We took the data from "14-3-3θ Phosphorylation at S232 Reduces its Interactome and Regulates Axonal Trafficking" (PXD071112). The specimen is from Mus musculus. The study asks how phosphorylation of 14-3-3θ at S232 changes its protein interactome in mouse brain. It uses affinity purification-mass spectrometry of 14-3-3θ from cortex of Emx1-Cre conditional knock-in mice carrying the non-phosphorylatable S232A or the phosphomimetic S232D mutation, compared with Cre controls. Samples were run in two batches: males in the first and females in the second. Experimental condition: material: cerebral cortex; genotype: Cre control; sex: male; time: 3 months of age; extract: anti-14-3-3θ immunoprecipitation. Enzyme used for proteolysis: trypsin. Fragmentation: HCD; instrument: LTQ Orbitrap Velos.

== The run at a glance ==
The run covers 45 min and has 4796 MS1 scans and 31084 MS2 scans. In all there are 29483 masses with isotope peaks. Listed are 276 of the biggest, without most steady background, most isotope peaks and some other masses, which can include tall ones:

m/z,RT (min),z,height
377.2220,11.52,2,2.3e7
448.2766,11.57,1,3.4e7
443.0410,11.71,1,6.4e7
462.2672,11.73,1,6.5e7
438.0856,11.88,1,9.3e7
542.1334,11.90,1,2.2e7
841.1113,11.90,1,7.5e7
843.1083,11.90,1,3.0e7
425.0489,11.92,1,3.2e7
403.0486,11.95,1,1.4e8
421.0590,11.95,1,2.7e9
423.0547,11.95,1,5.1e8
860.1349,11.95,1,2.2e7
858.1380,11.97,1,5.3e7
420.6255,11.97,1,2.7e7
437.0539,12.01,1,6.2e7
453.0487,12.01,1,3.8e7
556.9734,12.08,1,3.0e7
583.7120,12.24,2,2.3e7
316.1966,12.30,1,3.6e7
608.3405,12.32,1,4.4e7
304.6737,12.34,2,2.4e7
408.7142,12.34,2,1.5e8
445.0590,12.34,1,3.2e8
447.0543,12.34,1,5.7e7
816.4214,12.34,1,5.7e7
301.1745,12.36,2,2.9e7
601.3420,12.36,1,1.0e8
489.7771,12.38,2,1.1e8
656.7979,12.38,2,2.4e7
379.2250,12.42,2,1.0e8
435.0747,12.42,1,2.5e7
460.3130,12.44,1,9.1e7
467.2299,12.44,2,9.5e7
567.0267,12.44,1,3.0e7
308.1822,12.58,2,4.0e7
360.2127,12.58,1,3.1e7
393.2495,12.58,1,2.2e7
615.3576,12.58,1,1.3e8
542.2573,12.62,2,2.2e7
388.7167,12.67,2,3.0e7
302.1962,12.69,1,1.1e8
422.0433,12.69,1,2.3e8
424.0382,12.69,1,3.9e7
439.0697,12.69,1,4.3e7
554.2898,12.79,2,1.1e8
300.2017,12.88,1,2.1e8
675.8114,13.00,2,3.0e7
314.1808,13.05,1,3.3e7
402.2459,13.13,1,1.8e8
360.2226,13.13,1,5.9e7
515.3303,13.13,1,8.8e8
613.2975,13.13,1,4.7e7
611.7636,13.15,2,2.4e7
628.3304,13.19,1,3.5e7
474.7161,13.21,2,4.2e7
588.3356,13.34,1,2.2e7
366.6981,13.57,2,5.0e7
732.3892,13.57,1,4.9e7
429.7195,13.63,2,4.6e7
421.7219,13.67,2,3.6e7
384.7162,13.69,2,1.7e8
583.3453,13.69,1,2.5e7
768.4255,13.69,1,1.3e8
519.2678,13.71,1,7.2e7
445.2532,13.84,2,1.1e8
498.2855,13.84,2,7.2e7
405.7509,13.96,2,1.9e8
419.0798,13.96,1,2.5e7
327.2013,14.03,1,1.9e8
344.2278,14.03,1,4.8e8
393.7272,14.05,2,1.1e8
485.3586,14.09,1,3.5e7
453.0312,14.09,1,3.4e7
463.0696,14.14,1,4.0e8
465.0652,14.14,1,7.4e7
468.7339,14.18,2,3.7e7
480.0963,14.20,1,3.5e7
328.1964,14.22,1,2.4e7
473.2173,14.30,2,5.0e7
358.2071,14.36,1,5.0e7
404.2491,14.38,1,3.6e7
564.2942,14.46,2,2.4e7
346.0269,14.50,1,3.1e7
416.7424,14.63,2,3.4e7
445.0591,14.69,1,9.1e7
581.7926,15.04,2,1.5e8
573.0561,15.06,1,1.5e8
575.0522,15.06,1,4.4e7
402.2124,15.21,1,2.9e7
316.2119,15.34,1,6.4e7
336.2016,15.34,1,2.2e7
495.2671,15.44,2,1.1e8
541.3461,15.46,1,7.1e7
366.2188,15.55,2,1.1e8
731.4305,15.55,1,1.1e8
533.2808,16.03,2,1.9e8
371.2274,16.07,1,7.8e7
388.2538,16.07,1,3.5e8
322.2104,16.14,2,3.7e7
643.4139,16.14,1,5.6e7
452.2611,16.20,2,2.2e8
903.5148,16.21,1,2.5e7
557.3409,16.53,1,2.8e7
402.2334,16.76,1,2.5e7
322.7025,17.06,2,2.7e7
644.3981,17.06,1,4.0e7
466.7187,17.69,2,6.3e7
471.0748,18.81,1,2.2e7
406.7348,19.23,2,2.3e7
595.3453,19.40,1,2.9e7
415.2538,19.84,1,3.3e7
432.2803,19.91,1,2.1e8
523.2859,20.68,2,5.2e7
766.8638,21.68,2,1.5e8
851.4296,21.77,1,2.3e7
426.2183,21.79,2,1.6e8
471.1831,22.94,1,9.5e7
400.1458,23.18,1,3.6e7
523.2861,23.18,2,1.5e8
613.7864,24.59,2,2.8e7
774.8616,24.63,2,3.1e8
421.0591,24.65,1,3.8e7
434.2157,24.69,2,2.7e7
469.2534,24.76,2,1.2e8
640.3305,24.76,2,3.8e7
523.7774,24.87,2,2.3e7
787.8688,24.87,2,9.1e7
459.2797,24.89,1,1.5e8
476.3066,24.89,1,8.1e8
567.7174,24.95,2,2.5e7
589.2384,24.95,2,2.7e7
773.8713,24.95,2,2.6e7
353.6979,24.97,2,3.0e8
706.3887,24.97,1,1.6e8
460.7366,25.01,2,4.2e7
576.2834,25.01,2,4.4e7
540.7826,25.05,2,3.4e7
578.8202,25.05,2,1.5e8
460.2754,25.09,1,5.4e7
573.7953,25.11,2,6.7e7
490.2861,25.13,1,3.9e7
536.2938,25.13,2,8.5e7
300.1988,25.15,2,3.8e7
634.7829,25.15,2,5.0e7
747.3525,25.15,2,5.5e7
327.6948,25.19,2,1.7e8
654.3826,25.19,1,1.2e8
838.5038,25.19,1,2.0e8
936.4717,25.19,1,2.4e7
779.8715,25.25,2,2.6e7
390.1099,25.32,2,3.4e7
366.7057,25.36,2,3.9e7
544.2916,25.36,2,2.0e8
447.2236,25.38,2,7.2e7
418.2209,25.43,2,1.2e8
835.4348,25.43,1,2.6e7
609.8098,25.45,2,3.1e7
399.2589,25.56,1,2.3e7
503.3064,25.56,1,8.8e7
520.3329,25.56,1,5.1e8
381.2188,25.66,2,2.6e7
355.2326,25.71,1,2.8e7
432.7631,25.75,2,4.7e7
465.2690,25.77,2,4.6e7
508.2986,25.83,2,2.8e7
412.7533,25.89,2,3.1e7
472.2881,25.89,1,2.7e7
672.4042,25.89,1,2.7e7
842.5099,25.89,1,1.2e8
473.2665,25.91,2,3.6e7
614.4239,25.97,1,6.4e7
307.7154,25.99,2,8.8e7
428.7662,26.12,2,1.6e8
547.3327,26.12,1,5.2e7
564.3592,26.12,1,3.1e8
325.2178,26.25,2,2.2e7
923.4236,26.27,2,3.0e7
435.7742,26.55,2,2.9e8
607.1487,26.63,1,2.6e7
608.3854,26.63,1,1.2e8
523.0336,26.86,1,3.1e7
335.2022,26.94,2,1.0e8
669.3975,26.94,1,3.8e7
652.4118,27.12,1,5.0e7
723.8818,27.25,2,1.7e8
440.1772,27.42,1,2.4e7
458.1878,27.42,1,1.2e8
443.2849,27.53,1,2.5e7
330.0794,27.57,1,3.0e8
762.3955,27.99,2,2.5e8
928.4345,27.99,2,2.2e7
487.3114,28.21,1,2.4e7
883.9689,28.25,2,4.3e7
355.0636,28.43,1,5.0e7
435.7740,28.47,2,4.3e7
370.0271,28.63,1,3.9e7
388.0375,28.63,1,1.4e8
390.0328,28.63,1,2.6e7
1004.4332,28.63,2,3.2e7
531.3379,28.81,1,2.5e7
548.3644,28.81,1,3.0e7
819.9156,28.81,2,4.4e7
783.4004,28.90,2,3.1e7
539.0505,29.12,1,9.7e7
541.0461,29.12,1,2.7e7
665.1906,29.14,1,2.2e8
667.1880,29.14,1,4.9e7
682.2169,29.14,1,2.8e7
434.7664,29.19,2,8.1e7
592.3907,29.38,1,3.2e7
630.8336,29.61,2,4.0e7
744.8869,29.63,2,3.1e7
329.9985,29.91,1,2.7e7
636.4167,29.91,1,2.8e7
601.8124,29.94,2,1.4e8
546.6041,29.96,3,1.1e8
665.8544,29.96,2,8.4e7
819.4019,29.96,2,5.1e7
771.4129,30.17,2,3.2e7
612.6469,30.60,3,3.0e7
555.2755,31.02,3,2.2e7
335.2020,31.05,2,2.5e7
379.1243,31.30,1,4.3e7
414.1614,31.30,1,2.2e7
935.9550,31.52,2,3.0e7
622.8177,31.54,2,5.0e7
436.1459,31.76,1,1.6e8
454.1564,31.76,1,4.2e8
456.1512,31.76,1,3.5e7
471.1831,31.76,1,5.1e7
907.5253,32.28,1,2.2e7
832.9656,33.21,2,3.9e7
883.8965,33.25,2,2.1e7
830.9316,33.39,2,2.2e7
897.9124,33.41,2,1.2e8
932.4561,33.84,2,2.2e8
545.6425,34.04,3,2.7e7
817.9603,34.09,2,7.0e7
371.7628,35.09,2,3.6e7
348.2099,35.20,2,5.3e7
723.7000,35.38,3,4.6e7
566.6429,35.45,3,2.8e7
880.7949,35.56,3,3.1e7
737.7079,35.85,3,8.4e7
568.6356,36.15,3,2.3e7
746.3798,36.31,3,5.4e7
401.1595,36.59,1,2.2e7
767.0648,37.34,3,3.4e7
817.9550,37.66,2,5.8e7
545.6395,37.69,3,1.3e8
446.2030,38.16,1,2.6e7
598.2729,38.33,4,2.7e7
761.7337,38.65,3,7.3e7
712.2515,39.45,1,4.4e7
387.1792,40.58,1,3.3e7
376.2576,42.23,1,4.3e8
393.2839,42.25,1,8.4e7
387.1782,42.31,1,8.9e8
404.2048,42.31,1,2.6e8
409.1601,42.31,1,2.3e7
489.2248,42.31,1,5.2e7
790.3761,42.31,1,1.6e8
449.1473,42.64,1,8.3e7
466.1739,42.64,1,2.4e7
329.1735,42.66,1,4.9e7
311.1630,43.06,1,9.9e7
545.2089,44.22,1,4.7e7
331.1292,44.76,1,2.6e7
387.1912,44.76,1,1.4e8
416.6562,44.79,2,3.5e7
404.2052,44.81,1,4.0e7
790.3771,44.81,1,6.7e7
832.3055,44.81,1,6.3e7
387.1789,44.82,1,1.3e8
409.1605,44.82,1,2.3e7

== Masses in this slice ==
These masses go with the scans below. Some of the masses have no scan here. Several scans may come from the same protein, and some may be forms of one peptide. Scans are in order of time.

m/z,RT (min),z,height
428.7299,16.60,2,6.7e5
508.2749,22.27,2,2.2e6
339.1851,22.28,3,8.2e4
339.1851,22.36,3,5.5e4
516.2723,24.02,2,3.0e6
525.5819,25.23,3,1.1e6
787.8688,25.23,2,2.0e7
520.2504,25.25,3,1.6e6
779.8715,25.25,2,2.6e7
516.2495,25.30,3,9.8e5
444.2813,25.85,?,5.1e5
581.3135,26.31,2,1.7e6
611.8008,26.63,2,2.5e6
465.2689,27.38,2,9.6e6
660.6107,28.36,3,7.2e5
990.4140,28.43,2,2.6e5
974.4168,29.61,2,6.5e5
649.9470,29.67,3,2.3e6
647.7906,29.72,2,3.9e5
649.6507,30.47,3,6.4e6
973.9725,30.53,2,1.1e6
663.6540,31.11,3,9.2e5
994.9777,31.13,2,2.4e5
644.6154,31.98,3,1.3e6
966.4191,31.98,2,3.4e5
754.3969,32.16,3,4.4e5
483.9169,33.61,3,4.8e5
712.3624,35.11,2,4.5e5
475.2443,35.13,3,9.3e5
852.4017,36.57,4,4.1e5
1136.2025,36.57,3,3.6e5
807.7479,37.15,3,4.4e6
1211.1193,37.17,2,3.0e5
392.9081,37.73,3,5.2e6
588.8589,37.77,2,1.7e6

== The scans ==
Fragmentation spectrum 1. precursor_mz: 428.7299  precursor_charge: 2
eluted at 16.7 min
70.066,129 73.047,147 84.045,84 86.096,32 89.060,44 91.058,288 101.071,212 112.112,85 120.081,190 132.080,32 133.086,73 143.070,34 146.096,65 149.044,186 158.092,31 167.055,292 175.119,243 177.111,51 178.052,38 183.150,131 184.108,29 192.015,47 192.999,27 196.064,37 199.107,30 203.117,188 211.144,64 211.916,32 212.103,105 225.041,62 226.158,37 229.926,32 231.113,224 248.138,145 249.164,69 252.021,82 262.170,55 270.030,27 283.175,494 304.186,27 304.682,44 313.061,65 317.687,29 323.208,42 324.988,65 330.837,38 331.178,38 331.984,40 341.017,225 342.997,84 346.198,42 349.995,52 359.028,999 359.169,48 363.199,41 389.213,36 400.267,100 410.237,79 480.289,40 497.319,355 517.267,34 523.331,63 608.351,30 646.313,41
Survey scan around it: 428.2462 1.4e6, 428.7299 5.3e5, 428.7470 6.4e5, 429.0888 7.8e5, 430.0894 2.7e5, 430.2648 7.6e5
Peaks accounted for: no ion series assigned
Best candidate: no reliable match

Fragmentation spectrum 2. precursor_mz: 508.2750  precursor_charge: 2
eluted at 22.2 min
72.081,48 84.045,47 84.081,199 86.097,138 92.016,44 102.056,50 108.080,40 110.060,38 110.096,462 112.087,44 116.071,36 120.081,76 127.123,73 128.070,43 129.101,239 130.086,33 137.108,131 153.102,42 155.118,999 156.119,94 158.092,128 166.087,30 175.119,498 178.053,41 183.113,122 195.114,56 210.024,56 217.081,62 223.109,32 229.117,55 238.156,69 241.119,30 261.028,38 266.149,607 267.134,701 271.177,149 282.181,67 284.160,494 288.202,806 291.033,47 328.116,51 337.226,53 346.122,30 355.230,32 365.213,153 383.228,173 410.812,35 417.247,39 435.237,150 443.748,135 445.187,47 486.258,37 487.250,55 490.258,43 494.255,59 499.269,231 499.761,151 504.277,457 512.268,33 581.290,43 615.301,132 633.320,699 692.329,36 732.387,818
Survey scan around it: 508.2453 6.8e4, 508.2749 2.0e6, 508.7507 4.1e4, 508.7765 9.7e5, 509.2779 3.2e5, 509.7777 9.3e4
Peaks accounted for: imm. V (72.081), imm. E-H2O (84.045), imm. K-NH3 (84.081), imm. L/I (86.097), imm. E (102.056), imm. R-NH3 (112.087), a(1) (128.070), y(1)-NH3 (158.092), y(1) (175.119), internal-ES (217.081), internal-VE (229.117), b(2)-H2O (266.149), b(2)-NH3 (267.134), y(2)-NH3 (271.177), b(2) (284.160), y(2) (288.202), internal-ESE (346.122), a(3) (355.230), b(3)-H2O (365.213), b(3) (383.228), y(3) (417.247), y(4)-NH3 (487.250), b(4)-H2O (494.255), prec-H2O(2+) (499.269), prec-NH3(2+) (499.761), y(4) (504.277), b(4) (512.268), b(5)-H2O (581.290), y(5) (633.320), y(6) (732.387)
Best candidate: [Delta:H(2)C(2)]-EKVESELR
Probability correct: 0.85
Not ruled out: none of these - 0.15

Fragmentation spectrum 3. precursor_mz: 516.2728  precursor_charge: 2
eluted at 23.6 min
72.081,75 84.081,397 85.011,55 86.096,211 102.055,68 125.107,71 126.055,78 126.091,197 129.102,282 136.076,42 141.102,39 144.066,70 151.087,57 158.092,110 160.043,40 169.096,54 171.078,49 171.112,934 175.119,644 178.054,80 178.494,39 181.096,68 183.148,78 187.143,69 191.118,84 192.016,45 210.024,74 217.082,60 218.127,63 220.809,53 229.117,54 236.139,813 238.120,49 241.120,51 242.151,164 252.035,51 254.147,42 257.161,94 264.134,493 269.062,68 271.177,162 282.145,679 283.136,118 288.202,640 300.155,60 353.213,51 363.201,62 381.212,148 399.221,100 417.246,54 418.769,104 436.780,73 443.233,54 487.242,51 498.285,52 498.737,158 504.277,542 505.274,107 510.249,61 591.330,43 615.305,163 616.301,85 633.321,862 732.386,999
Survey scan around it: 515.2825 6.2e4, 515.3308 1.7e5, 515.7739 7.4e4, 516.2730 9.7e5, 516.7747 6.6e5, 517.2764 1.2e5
Relative to scan 2, the neutral mass is about 16.00 Da heavier. The peaks in common include that scan's y(1), y(2), y(3), y(4), y(5) and y(6). Shifted by that mass: that scan's b(2) to 300.155, b(3) to 399.221.
Peaks accounted for: imm. V (72.081), imm. K-NH3 (84.081), imm. L/I (86.096), imm. E (102.055), a(1) (144.066), y(1)-NH3 (158.092), y(1) (175.119), internal-ES (217.082), internal-VE (229.117), y(2)-NH3 (271.177), b(2)-H2O (282.145), y(2) (288.202), b(2) (300.155), b(3)-H2O (381.212), b(3) (399.221), y(3) (417.246), y(4)-NH3 (487.242), y(4) (504.277), b(4)-H2O (510.249), b(5) (615.305), y(5)-NH3 (616.301), y(5) (633.321), y(6) (732.386)
Best candidate: [Acetyl]-EKVESELR
Probability correct: 0.90

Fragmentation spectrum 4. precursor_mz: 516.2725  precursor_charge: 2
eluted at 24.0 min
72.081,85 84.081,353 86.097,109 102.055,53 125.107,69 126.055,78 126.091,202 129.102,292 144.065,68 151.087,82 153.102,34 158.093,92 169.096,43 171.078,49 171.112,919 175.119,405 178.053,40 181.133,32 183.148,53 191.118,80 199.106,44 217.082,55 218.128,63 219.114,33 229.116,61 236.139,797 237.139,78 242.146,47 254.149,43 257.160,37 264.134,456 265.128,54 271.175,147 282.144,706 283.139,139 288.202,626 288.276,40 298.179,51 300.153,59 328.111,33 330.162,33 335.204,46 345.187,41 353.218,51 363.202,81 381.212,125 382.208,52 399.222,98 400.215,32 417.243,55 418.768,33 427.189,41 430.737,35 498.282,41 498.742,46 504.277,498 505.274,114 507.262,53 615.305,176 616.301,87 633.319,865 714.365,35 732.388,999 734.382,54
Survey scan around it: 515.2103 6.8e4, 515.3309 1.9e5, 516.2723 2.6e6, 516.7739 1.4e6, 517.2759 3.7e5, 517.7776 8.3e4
The same precursor as scan 3 and at about the same time. Recurring here: scan 3's b(3), b(5), y(1), y(2), y(3), y(4), y(5) and y(6).
Peaks accounted for: imm. V (72.081), imm. K-NH3 (84.081), imm. L/I (86.097), imm. E (102.055), a(1) (144.065), y(1)-NH3 (158.093), y(1) (175.119), internal-ES (217.082), internal-VE (229.116), y(2)-NH3 (271.175), b(2)-H2O (282.144), y(2) (288.202), b(2) (300.153), b(3)-H2O (381.212), b(3) (399.222), y(3)-NH3 (400.215), y(3) (417.243), y(4) (504.277), prec-H2O(2+) (507.262), b(5) (615.305), y(5)-NH3 (616.301), y(5) (633.319), y(6) (732.388)
Best candidate: [Acetyl]-EKVESELR
Probability correct: 0.90

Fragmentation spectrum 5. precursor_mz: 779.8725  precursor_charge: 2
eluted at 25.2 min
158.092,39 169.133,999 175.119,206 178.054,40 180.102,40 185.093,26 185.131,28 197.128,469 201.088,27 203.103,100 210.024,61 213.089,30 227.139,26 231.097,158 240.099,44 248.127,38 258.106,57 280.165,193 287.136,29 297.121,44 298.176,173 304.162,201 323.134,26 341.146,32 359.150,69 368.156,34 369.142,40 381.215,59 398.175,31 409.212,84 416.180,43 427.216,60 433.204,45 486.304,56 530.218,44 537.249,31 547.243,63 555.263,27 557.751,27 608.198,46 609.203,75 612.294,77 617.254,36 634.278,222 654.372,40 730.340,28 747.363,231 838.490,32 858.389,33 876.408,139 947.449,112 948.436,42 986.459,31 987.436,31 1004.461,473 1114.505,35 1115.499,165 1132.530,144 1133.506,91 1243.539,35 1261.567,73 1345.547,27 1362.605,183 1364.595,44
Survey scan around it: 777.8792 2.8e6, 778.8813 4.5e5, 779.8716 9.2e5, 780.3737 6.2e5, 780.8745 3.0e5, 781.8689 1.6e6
Peaks accounted for: y(1)-NH3 (158.092), a(2) (169.133), y(1) (175.119), b(2) (197.128), internal-AE (201.088), internal-TE-CO (203.103), internal-TE-H2O (213.089), internal-TE (231.097), internal-EQ-H2O (240.099), internal-EQ (258.106), b(3)-H2O (280.165), y(2)-NH3 (287.136), b(3) (298.176), y(2) (304.162), b(4)-H2O (409.212), y(3)-NH3 (416.180), b(4) (427.216), y(3) (433.204), y(4)-NH3 (530.218), y(4) (547.243), y(10)-H2O(2+) (557.751), b(6) (612.294), y(5)-NH3 (617.254), y(5) (634.278), y(6)-NH3 (730.340), y(6) (747.363), y(7)-H2O (858.389), y(7) (876.408), y(8) (947.449), y(9)-H2O (986.459), y(9)-NH3 (987.436), y(9) (1004.461), y(10)-H2O (1114.505), y(10)-NH3 (1115.499), y(10) (1132.530), y(11)-H2O (1243.539), y(11) (1261.567), y(12) (1362.605)
Best candidate: [Delta:H(2)C(2)]-AVTEQGAELSNEER
Probability correct: 0.85
Not ruled out: none of these - 0.15

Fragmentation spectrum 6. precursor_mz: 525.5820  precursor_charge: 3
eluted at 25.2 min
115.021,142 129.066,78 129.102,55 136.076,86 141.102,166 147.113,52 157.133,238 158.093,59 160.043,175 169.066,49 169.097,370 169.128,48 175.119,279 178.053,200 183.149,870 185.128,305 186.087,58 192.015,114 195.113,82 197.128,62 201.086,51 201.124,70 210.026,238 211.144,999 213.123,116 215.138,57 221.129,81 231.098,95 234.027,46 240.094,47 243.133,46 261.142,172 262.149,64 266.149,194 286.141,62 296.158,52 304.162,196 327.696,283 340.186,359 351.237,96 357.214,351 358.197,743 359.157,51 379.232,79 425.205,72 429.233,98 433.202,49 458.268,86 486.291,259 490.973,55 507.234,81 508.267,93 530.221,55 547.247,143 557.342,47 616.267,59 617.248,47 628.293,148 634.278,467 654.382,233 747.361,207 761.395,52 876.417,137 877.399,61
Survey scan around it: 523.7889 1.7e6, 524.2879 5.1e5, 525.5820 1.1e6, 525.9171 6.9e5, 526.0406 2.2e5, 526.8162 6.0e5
Compared with scan 5, this peptide measures about 15.99 Da heavier. Shared peaks include that scan's y(1), y(2), y(3), y(4), y(5) and y(6). Moved by the same mass: that scan's b(2) to 213.123, b(6) to 628.293.
Peaks accounted for: y(1)-NH3 (158.093), y(1) (175.119), a(2) (185.128), b(2)-H2O (195.113), b(2) (213.123), b(3)-H2O (296.158), y(2) (304.162), internal-TEQ (359.157), b(4)-H2O (425.205), y(3) (433.202), y(4)-NH3 (530.221), y(4) (547.247), y(5)-H2O (616.267), y(5)-NH3 (617.248), b(6) (628.293), y(5) (634.278), y(6) (747.361)
Best candidate: [Acetyl]-AVTEQGAELSNEER
Probability correct: 0.85
Not ruled out: none of these - 0.15

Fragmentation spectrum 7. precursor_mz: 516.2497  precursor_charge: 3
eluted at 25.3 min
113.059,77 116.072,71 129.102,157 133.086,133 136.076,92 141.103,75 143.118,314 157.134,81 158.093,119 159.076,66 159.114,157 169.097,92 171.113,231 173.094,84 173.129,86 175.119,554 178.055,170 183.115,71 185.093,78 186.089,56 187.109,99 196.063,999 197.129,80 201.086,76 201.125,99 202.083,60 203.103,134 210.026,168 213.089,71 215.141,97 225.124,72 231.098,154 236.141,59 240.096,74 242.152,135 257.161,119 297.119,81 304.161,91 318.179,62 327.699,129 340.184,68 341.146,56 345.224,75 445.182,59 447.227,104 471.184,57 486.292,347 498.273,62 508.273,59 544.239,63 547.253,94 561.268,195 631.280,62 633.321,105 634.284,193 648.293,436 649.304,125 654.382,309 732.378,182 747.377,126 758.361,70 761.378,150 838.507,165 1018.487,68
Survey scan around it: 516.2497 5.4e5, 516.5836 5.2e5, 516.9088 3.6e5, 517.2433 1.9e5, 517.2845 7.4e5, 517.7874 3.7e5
Peaks accounted for: a(2) (143.118), y(1)-NH3 (158.093), b(2) (171.113), y(1) (175.119), y(2) (304.161), y(3) (447.227), y(4)-NH3 (544.239), y(4) (561.268), y(5)-NH3 (631.280), y(5) (648.293), y(6) (761.378), y(9) (1018.487)
Best candidate: AVTEQGAELSNE[Methyl]ER
Probability correct: 0.55
Not ruled out: AVTEQGAELSNEE[Methyl]R - 0.35

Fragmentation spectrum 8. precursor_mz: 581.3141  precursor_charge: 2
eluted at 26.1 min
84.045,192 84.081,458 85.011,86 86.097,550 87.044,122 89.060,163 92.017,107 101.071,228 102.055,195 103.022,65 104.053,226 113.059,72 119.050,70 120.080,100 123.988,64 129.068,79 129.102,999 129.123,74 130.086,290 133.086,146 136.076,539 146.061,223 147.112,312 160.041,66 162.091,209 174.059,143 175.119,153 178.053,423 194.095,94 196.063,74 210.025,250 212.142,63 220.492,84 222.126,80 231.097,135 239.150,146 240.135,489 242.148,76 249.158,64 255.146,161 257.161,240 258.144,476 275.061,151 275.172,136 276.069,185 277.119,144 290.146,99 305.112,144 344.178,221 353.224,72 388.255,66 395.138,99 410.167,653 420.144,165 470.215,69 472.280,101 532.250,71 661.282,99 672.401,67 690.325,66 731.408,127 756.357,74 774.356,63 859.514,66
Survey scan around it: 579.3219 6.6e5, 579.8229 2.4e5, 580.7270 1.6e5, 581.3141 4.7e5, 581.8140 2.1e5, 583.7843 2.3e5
Peaks accounted for: imm. E-H2O (84.045), imm. K-NH3 (84.081), imm. L/I (86.097), imm. Q (101.071), imm. E (102.055), imm. M (104.053), y(1)-H2O (129.102), y(1)-NH3 (130.086), a(1) (146.061), y(1) (147.112), b(1) (174.059), y(2)-H2O (257.161), y(2)-NH3 (258.144), y(2) (275.172), internal-TEL (344.178), y(3) (388.255), b(4) (532.250), b(5) (661.282), b(6)-H2O (756.357), b(6) (774.356), y(7) (859.514)
Best candidate: [Delta:H(2)C(2)]-M[Oxidation]EKTELIQK
Probability correct: 0.90

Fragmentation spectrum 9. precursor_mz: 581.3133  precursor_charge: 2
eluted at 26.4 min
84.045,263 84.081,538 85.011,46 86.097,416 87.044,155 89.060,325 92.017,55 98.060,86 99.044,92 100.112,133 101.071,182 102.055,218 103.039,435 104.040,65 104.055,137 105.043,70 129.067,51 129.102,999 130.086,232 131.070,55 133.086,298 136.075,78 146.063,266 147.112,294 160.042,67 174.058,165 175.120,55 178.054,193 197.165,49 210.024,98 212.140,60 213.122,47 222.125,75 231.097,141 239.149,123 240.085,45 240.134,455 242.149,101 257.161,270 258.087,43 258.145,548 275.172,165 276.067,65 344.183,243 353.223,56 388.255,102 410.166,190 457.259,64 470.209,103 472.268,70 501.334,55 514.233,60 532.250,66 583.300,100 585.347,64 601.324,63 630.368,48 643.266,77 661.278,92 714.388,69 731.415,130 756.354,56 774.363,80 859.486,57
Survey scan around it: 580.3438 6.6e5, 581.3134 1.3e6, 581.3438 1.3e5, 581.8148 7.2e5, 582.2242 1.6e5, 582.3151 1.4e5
The same precursor as scan 8 and at about the same time. The peaks in common include that scan's b(1), b(4), b(5), b(6), y(1), y(2) and y(3).
Peaks accounted for: imm. E-H2O (84.045), imm. K-NH3 (84.081), imm. L/I (86.097), imm. Q (101.071), imm. E (102.055), imm. M (104.055), y(1)-H2O (129.102), y(1)-NH3 (130.086), a(1) (146.063), y(1) (147.112), b(1) (174.058), y(2)-H2O (257.161), y(2)-NH3 (258.145), y(2) (275.172), internal-TEL (344.183), y(3) (388.255), y(4) (501.334), b(4)-H2O (514.233), b(4) (532.250), b(5)-H2O (643.266), b(5) (661.278), b(6)-H2O (756.354), b(6) (774.363)
Best candidate: [Delta:H(2)C(2)]-M[Oxidation]EKTELIQK
Probability correct: 0.90

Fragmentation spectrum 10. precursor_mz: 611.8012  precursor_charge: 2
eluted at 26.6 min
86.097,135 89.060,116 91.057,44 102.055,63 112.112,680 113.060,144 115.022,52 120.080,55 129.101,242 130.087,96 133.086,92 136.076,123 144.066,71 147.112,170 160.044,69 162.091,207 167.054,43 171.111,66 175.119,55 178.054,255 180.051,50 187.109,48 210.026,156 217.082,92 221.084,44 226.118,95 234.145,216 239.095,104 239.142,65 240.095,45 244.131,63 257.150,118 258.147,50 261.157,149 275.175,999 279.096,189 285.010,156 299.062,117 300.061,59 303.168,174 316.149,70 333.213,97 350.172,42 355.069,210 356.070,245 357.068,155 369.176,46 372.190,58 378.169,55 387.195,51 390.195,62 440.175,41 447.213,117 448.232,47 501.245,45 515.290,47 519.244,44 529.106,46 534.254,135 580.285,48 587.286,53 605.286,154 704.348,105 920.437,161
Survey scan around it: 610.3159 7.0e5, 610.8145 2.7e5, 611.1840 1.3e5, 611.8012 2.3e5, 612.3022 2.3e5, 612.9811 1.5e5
Peaks accounted for: imm. L/I (86.097), imm. E (102.055), y(1)-H2O (129.101), y(1)-NH3 (130.087), imm. Y (136.076), y(1) (147.112), a(1) (162.091), y(2)-NH3 (244.131), y(2) (261.157), a(2) (275.175), b(2) (303.168), internal-SEV (316.149), b(3)-H2O (372.190), b(3) (390.195), y(4) (447.213), b(4) (519.244), y(5) (534.254), y(6)-H2O (587.286), y(6) (605.286), y(7) (704.348), y(9) (920.437)
Best candidate: [Delta:H(2)C(2)]-YLSEVASGENK
Probability correct: 0.85
Not ruled out: none of these - 0.15

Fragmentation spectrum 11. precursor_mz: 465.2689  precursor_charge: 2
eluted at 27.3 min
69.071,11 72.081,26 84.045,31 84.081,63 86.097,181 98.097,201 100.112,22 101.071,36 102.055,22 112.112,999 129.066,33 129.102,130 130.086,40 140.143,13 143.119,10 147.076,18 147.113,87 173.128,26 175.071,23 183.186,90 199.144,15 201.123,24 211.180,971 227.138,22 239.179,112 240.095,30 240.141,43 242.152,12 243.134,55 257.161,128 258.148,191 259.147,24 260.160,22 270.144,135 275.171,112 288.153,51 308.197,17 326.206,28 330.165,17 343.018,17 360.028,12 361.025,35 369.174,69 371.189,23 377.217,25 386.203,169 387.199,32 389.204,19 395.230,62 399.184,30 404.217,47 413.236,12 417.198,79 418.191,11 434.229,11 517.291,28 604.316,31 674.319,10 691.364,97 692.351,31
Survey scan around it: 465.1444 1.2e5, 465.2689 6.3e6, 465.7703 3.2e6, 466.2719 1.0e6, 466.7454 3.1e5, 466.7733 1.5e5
Peaks accounted for: imm. V (72.081), imm. E-H2O (84.045), imm. K-NH3 (84.081), imm. L/I (86.097), a(1) (98.097), imm. Q (101.071), imm. E (102.055), y(1)-H2O (129.102), y(1)-NH3 (130.086), internal-SS-CO (147.076), y(1) (147.113), internal-IS-CO (173.128), internal-SS (175.071), internal-IS (201.123), a(2) (211.180), b(2) (239.179), internal-IE (243.134), y(2)-H2O (257.161), y(2)-NH3 (258.148), internal-ISS-H2O (270.144), y(2) (275.171), internal-ISS (288.153), b(3)-H2O (308.197), b(3) (326.206), internal-SIE (330.165), internal-IEQ (371.189), y(3)-H2O (386.203), b(4)-H2O (395.230), y(3) (404.217), b(4) (413.236), internal-SSIE (417.198), y(4) (517.291), y(6) (691.364)
Best candidate: [Delta:H(2)C(2)]-VISSIEQK
Probability correct: 0.80
Not ruled out: [Delta:H(2)C(2)]-VLSSIEQK - 0.10

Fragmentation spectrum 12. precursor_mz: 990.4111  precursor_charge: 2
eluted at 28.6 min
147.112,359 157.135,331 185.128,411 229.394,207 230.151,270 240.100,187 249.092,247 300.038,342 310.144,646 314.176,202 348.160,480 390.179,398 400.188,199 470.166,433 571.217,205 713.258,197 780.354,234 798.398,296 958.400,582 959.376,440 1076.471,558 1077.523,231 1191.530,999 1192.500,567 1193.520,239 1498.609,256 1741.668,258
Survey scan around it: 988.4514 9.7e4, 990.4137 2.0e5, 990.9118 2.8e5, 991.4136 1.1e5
Peaks accounted for: y(1) (147.112), a(2) (157.135), b(2) (185.128), y(2) (310.144), b(3) (314.176), y(3) (470.166), y(4) (571.217), b(7) (798.398), b(10) (1191.530)
Best candidate: LAEQAERYDDM[Oxidation]ATC[Carbamidomethyl]M[Dioxidation]K
Probability correct: 0.85
Not ruled out: none of these - 0.15

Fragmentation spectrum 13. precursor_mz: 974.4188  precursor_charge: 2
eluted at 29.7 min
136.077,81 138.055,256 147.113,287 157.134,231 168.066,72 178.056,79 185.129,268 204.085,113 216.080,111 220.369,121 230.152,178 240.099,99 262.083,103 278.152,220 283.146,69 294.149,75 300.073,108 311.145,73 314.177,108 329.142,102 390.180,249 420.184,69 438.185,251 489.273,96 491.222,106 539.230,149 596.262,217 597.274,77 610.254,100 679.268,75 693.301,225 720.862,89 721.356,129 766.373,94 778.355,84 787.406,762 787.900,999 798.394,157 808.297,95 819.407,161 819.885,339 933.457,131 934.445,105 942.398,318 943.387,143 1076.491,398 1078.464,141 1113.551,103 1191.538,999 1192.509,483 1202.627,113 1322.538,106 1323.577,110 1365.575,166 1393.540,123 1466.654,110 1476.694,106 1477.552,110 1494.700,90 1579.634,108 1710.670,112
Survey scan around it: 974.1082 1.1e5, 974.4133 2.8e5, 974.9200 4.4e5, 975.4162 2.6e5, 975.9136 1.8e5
Relative to scan 12, the neutral mass is about 31.98 Da lighter. Shared peaks include scan 12's b(2), b(3), b(10) and y(1). Shifted by that mass: scan 12's y(2) to 278.152, y(3) to 438.185, y(4) to 539.230.
Peaks accounted for: imm. Y (136.077), y(1) (147.113), a(2) (157.134), b(2) (185.129), y(2) (278.152), b(3) (314.177), y(3) (438.185), y(4) (539.230), b(10)(2+) (596.262), b(9) (1076.491), b(10) (1191.538)
Best candidate: LAEQAERYDDM[Oxidation]ATC[Carbamidomethyl]MK
Probability correct: 0.99

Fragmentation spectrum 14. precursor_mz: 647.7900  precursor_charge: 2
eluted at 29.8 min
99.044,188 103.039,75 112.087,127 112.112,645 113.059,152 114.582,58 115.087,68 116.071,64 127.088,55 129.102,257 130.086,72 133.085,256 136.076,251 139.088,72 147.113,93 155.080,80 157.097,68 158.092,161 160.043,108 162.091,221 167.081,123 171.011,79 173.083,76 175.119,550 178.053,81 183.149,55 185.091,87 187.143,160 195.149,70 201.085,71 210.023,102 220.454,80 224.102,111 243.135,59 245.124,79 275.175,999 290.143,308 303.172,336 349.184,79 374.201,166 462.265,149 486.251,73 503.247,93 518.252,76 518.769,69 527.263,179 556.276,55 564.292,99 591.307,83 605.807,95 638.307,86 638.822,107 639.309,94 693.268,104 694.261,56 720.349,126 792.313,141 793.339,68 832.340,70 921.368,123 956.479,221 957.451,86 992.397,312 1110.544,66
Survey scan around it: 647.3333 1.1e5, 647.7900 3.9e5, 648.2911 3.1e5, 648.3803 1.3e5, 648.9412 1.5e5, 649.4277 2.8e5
Peaks accounted for: imm. R-NH3 (112.087), imm. Y (136.076), y(1)-NH3 (158.092), a(1) (162.091), y(1) (175.119), a(2) (275.175), y(2) (290.143), b(2) (303.172), b(3) (374.201), b(4) (503.247), y(6) (693.268), y(7) (792.313), y(8) (921.368), y(9) (992.397)
Best candidate: [Delta:H(2)C(2)]-YLAEVAC[Carbamidomethyl]GDDR
Probability correct: 0.85
Not ruled out: none of these - 0.15

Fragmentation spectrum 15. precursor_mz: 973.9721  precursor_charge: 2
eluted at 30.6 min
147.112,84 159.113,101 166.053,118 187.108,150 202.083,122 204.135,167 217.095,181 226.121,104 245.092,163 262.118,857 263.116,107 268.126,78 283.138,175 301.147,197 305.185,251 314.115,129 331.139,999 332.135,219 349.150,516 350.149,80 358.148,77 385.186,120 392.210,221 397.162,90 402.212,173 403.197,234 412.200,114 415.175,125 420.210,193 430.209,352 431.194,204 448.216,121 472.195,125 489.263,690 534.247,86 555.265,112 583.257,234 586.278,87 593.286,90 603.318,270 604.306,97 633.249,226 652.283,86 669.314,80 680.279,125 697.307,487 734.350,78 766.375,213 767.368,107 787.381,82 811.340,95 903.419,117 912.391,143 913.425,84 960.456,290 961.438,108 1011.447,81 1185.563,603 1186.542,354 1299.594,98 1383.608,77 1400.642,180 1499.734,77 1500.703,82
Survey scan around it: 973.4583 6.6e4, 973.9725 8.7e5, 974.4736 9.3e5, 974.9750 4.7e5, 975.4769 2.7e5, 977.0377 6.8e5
Peaks accounted for: y(1) (147.112), y(2)-NH3 (187.108), internal-NS (202.083), y(2) (204.135), b(2)-NH3 (245.092), b(2) (262.118), internal-PQG (283.138), y(3) (305.185), b(3)-H2O (331.139), b(3) (349.150), internal-GHY (358.148), y(4) (392.210), b(4)-H2O (430.209), b(4)-NH3 (431.194), b(4) (448.216), internal-GHYN (472.195), y(5) (489.263), internal-PQGHY (583.257), y(6)-NH3 (586.278), y(11)(2+) (593.286), y(6) (603.318), internal-PQGHYN (697.307), y(7) (766.375), y(8) (903.419), y(9) (960.456), y(11) (1185.563), y(12) (1299.594), y(13)-NH3 (1383.608), y(13) (1400.642), y(14) (1499.734)
Best candidate: FNSVVTNPQGHYNPSTGK
Probability correct: 0.99

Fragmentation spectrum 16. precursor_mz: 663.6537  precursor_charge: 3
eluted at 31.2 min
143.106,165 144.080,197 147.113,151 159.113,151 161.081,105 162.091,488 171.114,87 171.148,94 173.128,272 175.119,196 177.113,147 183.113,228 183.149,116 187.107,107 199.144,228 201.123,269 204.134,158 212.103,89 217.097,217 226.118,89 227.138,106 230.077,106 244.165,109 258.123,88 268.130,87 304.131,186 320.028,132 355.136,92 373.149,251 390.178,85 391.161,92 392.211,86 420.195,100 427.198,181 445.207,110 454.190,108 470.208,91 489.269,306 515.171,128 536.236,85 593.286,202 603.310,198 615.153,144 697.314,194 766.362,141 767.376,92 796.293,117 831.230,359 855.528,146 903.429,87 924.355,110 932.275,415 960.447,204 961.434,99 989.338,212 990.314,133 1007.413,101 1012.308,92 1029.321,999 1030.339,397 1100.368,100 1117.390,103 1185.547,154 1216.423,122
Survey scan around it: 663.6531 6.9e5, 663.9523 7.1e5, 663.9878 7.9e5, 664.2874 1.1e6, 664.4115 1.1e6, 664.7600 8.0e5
Against scan 15, this peptide measures about 42.01 Da heavier. Recurring here: scan 15's y(4), y(5), y(6), y(7), y(8), y(9), y(11) and y(11)(2+). Moved by the same mass: that scan's b(2) to 304.131, b(3) to 391.161.
Peaks accounted for: y(1) (147.113), a(1) (162.091), y(2)-NH3 (187.107), y(2) (204.134), b(2) (304.131), b(3)-H2O (373.149), b(3) (391.161), y(4) (392.211), internal-PQGH (420.195), y(5) (489.269), y(10)-NH3(2+) (536.236), y(11)(2+) (593.286), y(6) (603.310), y(7) (766.362), y(8) (903.429), y(9) (960.447), y(11) (1185.547)
Best candidate: [Acetyl]-FNSVVTNPQGHYNPSTGK
Probability correct: 0.85
Not ruled out: none of these - 0.15

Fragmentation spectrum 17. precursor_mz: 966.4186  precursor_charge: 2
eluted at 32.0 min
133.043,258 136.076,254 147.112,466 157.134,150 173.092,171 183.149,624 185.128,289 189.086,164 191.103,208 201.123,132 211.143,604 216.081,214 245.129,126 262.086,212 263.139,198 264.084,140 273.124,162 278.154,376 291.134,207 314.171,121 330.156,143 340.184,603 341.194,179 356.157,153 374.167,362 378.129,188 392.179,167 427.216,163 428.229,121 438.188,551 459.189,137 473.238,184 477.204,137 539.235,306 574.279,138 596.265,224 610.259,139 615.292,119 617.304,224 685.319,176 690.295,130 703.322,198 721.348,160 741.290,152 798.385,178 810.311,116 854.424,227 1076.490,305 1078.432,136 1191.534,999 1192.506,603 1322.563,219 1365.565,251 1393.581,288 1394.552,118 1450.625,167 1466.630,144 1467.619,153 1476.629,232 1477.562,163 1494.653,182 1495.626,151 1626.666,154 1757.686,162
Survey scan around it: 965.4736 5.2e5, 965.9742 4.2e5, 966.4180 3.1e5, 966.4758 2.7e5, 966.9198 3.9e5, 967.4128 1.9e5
Compared with scan 13, the neutral mass is about 16.00 Da lighter. Recurring here: scan 13's b(3), b(9), b(10), b(10)(2+), y(1), y(2), y(3) and y(4).
Peaks accounted for: imm. C(cam) (133.043), imm. Y (136.076), y(1) (147.112), a(2) (157.134), b(2) (185.128), y(2) (278.154), b(3) (314.171), y(3) (438.188), y(4) (539.235), b(10)(2+) (596.265), y(5) (610.259), b(9) (1076.490), b(10) (1191.534), b(11) (1322.563), b(12) (1393.581), b(13)-H2O (1476.629), b(13) (1494.653)
Best candidate: LAEQAERYDDMATC[Carbamidomethyl]MK
Probability correct: 0.99

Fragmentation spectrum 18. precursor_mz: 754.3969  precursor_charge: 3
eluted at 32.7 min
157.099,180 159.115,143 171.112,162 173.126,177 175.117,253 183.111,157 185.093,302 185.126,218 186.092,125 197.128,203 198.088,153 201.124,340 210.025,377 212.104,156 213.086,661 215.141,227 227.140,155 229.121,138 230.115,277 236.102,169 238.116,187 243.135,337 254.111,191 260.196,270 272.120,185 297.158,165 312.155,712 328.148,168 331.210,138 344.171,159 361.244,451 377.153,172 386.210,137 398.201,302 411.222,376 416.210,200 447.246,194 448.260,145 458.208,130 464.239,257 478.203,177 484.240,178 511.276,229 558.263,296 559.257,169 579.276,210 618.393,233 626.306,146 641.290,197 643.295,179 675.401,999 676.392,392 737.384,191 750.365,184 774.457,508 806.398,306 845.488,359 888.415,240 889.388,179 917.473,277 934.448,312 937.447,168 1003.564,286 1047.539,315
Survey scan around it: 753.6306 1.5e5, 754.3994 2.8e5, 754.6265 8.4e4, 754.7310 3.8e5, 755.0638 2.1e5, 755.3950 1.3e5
Peaks accounted for: internal-SAA-H2O (212.104), internal-SAA (230.115), y(2) (260.196), b(3) (328.148), y(3) (361.244), b(5) (558.263), y(6) (618.393), b(6)-H2O (641.290), y(7) (675.401), y(8) (774.457), b(8) (888.415), y(11) (1003.564)
Best candidate: [Formyl]-ADIVMTQTPSSVSAAVGGTVTIK
Probability correct: 0.30
Not ruled out: none of these - 0.70

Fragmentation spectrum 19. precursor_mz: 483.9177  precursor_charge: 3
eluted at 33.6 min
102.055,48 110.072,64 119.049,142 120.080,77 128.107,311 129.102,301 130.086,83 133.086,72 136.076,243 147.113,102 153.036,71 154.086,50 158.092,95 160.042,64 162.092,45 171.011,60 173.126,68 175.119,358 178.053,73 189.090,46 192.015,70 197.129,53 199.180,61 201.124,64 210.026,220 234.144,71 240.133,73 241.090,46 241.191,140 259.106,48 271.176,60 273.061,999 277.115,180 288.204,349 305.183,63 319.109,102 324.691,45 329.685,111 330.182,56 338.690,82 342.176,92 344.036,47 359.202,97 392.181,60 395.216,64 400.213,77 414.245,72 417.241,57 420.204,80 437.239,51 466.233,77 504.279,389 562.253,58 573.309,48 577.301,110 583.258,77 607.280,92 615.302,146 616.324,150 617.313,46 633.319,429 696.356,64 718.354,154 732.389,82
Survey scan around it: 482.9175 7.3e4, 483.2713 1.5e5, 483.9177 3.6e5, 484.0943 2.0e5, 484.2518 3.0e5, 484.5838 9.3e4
Compared with scan 2, the neutral mass is about 434.20 Da heavier. The peaks in common include scan 2's y(1), y(2), y(3), y(4), y(5) and y(6). Shifted by that mass: that scan's b(2) to 718.354 (b(5) here).
Peaks accounted for: imm. E (102.055), imm. Y (136.076), y(1)-NH3 (158.092), y(1) (175.119), y(2)-NH3 (271.176), a(2) (277.115), y(2) (288.204), y(3)-NH3 (400.213), internal-REK (414.245), y(3) (417.241), y(4) (504.279), y(9)(2+) (573.309), y(5)-H2O (615.302), y(5) (633.319), b(5) (718.354), y(6) (732.389)
Best candidate: [Delta:H(2)C(2)]-DYREKVESELR
Probability correct: 0.75
Not ruled out: none of these - 0.25

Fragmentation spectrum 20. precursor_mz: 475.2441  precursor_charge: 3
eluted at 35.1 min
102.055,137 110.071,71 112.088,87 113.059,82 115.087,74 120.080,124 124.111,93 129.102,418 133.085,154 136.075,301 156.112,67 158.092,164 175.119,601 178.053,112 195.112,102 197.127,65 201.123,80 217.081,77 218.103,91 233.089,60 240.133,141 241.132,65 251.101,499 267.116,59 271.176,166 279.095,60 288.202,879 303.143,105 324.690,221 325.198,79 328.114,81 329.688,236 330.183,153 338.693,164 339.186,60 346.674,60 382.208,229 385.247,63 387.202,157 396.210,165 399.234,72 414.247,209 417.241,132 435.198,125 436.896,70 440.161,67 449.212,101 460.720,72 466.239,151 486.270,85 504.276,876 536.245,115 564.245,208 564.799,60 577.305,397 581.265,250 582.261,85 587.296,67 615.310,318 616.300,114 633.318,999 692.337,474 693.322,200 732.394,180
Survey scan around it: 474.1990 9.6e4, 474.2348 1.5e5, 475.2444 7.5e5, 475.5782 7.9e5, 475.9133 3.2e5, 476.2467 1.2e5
Compared with scan 3, this peptide measures about 392.18 Da heavier. Recurring here: scan 3's y(1), y(2), y(3), y(4), y(5) and y(6). Shifted by that mass: scan 3's b(2) to 692.337 (b(5) here).
Peaks accounted for: imm. E (102.055), imm. R-NH3 (112.088), imm. Y (136.075), y(1)-NH3 (158.092), y(1) (175.119), internal-ES (217.081), b(3)(2+) (218.103), a(2) (251.101), y(2)-NH3 (271.176), b(2) (279.095), y(2) (288.202), b(5)(2+) (346.674), b(6)-H2O(2+) (387.202), b(6)(2+) (396.210), y(3)-H2O (399.234), internal-REK (414.247), y(3) (417.241), b(3) (435.198), internal-YRE (449.212), b(7)(2+) (460.720), y(4)-H2O (486.270), y(4) (504.276), a(4) (536.245), b(4) (564.245), y(9)-NH3(2+) (564.799), internal-YREK (577.305), y(5)-H2O (615.310), y(5)-NH3 (616.300), y(5) (633.318), b(5) (692.337), y(6) (732.394)
Best candidate: DYREKVESELR
Probability correct: 0.99

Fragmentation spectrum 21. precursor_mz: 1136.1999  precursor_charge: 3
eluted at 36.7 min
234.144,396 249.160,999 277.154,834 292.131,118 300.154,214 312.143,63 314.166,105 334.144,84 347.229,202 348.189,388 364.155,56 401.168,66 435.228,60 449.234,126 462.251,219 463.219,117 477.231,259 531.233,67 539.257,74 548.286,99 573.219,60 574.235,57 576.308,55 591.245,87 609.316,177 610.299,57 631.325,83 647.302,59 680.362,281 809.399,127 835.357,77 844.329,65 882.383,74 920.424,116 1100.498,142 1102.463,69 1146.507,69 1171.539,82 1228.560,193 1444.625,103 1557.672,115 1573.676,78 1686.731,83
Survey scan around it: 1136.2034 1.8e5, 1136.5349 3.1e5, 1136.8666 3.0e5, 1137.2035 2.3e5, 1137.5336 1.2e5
Peaks accounted for: y(2) (234.144), a(2) (249.160), b(2) (277.154), internal-AEV (300.154), y(3) (347.229), b(3) (348.189), a(4) (449.234), y(4) (462.251), internal-FDIS (463.219), b(4) (477.231), b(5) (576.308), y(5) (609.316), y(6) (680.362), y(7) (809.399), y(15)-NH3(2+) (835.357), y(8)-NH3 (920.424), y(9) (1100.498), y(10) (1171.539), y(11) (1228.560), y(15) (1686.731)
Best candidate: YLAEVAC[Carbamidomethyl]GDDRKQTIENSQGAYQEAFDISK
Probability correct: 0.90

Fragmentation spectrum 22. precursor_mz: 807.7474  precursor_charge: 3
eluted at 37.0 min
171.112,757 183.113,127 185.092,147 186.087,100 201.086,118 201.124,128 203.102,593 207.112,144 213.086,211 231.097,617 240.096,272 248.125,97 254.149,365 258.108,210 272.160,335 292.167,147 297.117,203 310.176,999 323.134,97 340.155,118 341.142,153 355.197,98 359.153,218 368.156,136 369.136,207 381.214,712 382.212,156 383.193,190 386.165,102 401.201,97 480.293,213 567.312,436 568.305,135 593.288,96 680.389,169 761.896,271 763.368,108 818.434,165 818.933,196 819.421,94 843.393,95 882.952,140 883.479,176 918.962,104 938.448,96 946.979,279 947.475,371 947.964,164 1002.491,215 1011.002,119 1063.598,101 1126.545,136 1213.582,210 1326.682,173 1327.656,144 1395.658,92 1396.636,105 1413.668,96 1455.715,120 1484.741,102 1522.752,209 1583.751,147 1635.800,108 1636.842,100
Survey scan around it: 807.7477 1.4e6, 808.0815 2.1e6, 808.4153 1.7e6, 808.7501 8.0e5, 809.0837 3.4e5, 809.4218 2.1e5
Peaks accounted for: b(2) (171.112), internal-VT-H2O (183.113), internal-QG (186.087), internal-AE (201.086), internal-VT (201.124), internal-TE-CO (203.102), internal-TE-H2O (213.086), internal-TE (231.097), internal-EQ-H2O (240.096), b(3)-H2O (254.149), internal-EQ (258.108), b(3) (272.160), y(2)-H2O (292.167), y(2) (310.176), internal-TEQ-H2O (341.142), internal-TEQ (359.153), y(3) (381.214), b(4)-H2O (383.193), internal-EQGA (386.165), b(4) (401.201), y(5) (567.312), y(6) (680.389), y(13)(2+) (761.896), y(14)(2+) (818.434), y(14)(2+) isotope (818.933), y(15)(2+) (882.952), b(17)-H2O(2+) (918.962), y(17)(2+) (946.979), y(17)(2+) isotope (947.475), y(18)-NH3(2+) (1002.491), y(18)(2+) (1011.002)
Best candidate: AVTEQGAELSNEERNLLSVAYK
Probability correct: 0.99

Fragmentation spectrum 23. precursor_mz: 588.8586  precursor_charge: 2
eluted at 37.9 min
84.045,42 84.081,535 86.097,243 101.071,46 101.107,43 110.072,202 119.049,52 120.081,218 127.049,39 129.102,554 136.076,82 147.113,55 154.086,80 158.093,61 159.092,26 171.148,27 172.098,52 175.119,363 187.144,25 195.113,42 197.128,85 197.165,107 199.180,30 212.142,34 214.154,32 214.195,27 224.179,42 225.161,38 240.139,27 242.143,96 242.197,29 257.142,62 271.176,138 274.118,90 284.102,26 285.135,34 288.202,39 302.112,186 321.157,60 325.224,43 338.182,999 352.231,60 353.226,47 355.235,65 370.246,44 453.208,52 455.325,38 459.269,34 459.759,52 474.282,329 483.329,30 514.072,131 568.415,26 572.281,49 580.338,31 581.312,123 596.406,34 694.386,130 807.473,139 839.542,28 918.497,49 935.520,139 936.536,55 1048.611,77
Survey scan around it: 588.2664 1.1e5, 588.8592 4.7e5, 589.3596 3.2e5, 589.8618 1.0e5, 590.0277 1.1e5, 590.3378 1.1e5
Peaks accounted for: imm. Q-NH3 (84.045), imm. K-NH3 (84.081), imm. L/I (86.097), imm. Q (101.071), a(1) (101.107), imm. Y (136.076), y(1)-NH3 (158.093), y(1) (175.119), a(2) (214.195), b(2)-H2O (224.179), b(2)-NH3 (225.161), y(2)-NH3 (321.157), y(2) (338.182), b(3)-H2O (352.231), internal-LQL (355.235), b(3) (370.246), y(3) (453.208), y(7)-H2O(2+) (459.269), y(7)-NH3(2+) (459.759), b(4) (483.329), a(5) (568.415), prec-NH3(2+) (580.338), y(4) (581.312), b(5) (596.406), y(5) (694.386), y(6) (807.473), b(7) (839.542), y(7)-NH3 (918.497), y(7) (935.520), y(8) (1048.611)
Best candidate: KLQLIKDYR
Probability correct: 0.99

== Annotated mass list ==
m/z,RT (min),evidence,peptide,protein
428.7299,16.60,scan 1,unassigned,-
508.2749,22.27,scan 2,[Delta:H(2)C(2)]-EKVESELR,Ywhaq
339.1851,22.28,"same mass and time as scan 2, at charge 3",[Delta:H(2)C(2)]-EKVESELR,Ywhaq
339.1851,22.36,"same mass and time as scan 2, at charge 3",[Delta:H(2)C(2)]-EKVESELR,Ywhaq
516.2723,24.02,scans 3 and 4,[Acetyl]-EKVESELR,Ywhaq
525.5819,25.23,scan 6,[Acetyl]-AVTEQGAELSNEER,Ywhaq
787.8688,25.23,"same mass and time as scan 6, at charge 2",[Acetyl]-AVTEQGAELSNEER,Ywhaq
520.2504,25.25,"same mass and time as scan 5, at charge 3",[Delta:H(2)C(2)]-AVTEQGAELSNEER,Ywhaq
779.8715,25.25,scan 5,[Delta:H(2)C(2)]-AVTEQGAELSNEER,Ywhaq
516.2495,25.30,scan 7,AVTEQGAELSNE[Methyl]ER (site uncertain),Ywhaq
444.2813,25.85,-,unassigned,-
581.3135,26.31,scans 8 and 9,[Delta:H(2)C(2)]-M[Oxidation]EKTELIQK,Ywhaq
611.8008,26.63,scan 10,[Delta:H(2)C(2)]-YLSEVASGENK,Ywhab
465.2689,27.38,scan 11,[Delta:H(2)C(2)]-VISSIEQK (I or L uncertain),Ywhaq (or a close relative)
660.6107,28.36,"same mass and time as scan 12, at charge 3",LAEQAERYDDM[Oxidation]ATC[Carbamidomethyl]M[Dioxidation]K,Ywhaq
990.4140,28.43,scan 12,LAEQAERYDDM[Oxidation]ATC[Carbamidomethyl]M[Dioxidation]K,Ywhaq
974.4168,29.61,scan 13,LAEQAERYDDM[Oxidation]ATC[Carbamidomethyl]MK,Ywhaq
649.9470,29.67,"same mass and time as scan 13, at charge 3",LAEQAERYDDM[Oxidation]ATC[Carbamidomethyl]MK,Ywhaq
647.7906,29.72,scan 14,[Delta:H(2)C(2)]-YLAEVAC[Carbamidomethyl]GDDR,Ywhaq
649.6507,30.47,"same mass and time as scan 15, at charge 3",FNSVVTNPQGHYNPSTGK,C1qc
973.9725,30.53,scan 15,FNSVVTNPQGHYNPSTGK,C1qc
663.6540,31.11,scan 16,[Acetyl]-FNSVVTNPQGHYNPSTGK,C1qc
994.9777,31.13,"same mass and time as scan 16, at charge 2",[Acetyl]-FNSVVTNPQGHYNPSTGK,C1qc
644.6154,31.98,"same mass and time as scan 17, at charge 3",LAEQAERYDDMATC[Carbamidomethyl]MK,Ywhaq
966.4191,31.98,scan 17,LAEQAERYDDMATC[Carbamidomethyl]MK,Ywhaq
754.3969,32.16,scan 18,[Formyl]-ADIVMTQTPSSVSAAVGGTVTIK (only a guess),-
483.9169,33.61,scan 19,[Delta:H(2)C(2)]-DYREKVESELR (uncertain),"Ywhaq, if the peptide is right"
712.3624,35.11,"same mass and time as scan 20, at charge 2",DYREKVESELR,Ywhaq
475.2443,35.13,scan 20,DYREKVESELR,Ywhaq
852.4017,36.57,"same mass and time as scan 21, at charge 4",YLAEVAC[Carbamidomethyl]GDDRKQTIENSQGAYQEAFDISK,Ywhaq
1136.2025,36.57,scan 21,YLAEVAC[Carbamidomethyl]GDDRKQTIENSQGAYQEAFDISK,Ywhaq
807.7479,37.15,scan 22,AVTEQGAELSNEERNLLSVAYK,Ywhaq
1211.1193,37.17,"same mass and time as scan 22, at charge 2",AVTEQGAELSNEERNLLSVAYK,Ywhaq
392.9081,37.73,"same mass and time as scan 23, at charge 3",KLQLIKDYR,Ywhaq
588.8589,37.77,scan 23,KLQLIKDYR,Ywhaq

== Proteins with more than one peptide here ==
- Scans 2, 3, 4, 5, 6, 7, 8, 9, 11, 12, 13, 14, 17, 20, 21, 22 and 23: 10 peptides of 14-3-3 protein theta (Ywhaq, P68254). These scans cover residues 1-9, 12-49, 61-68, 75-91 and 128-157 of its 245 residues. 1 of the peptides could also come from a close relative. Scan 19 may belong here too.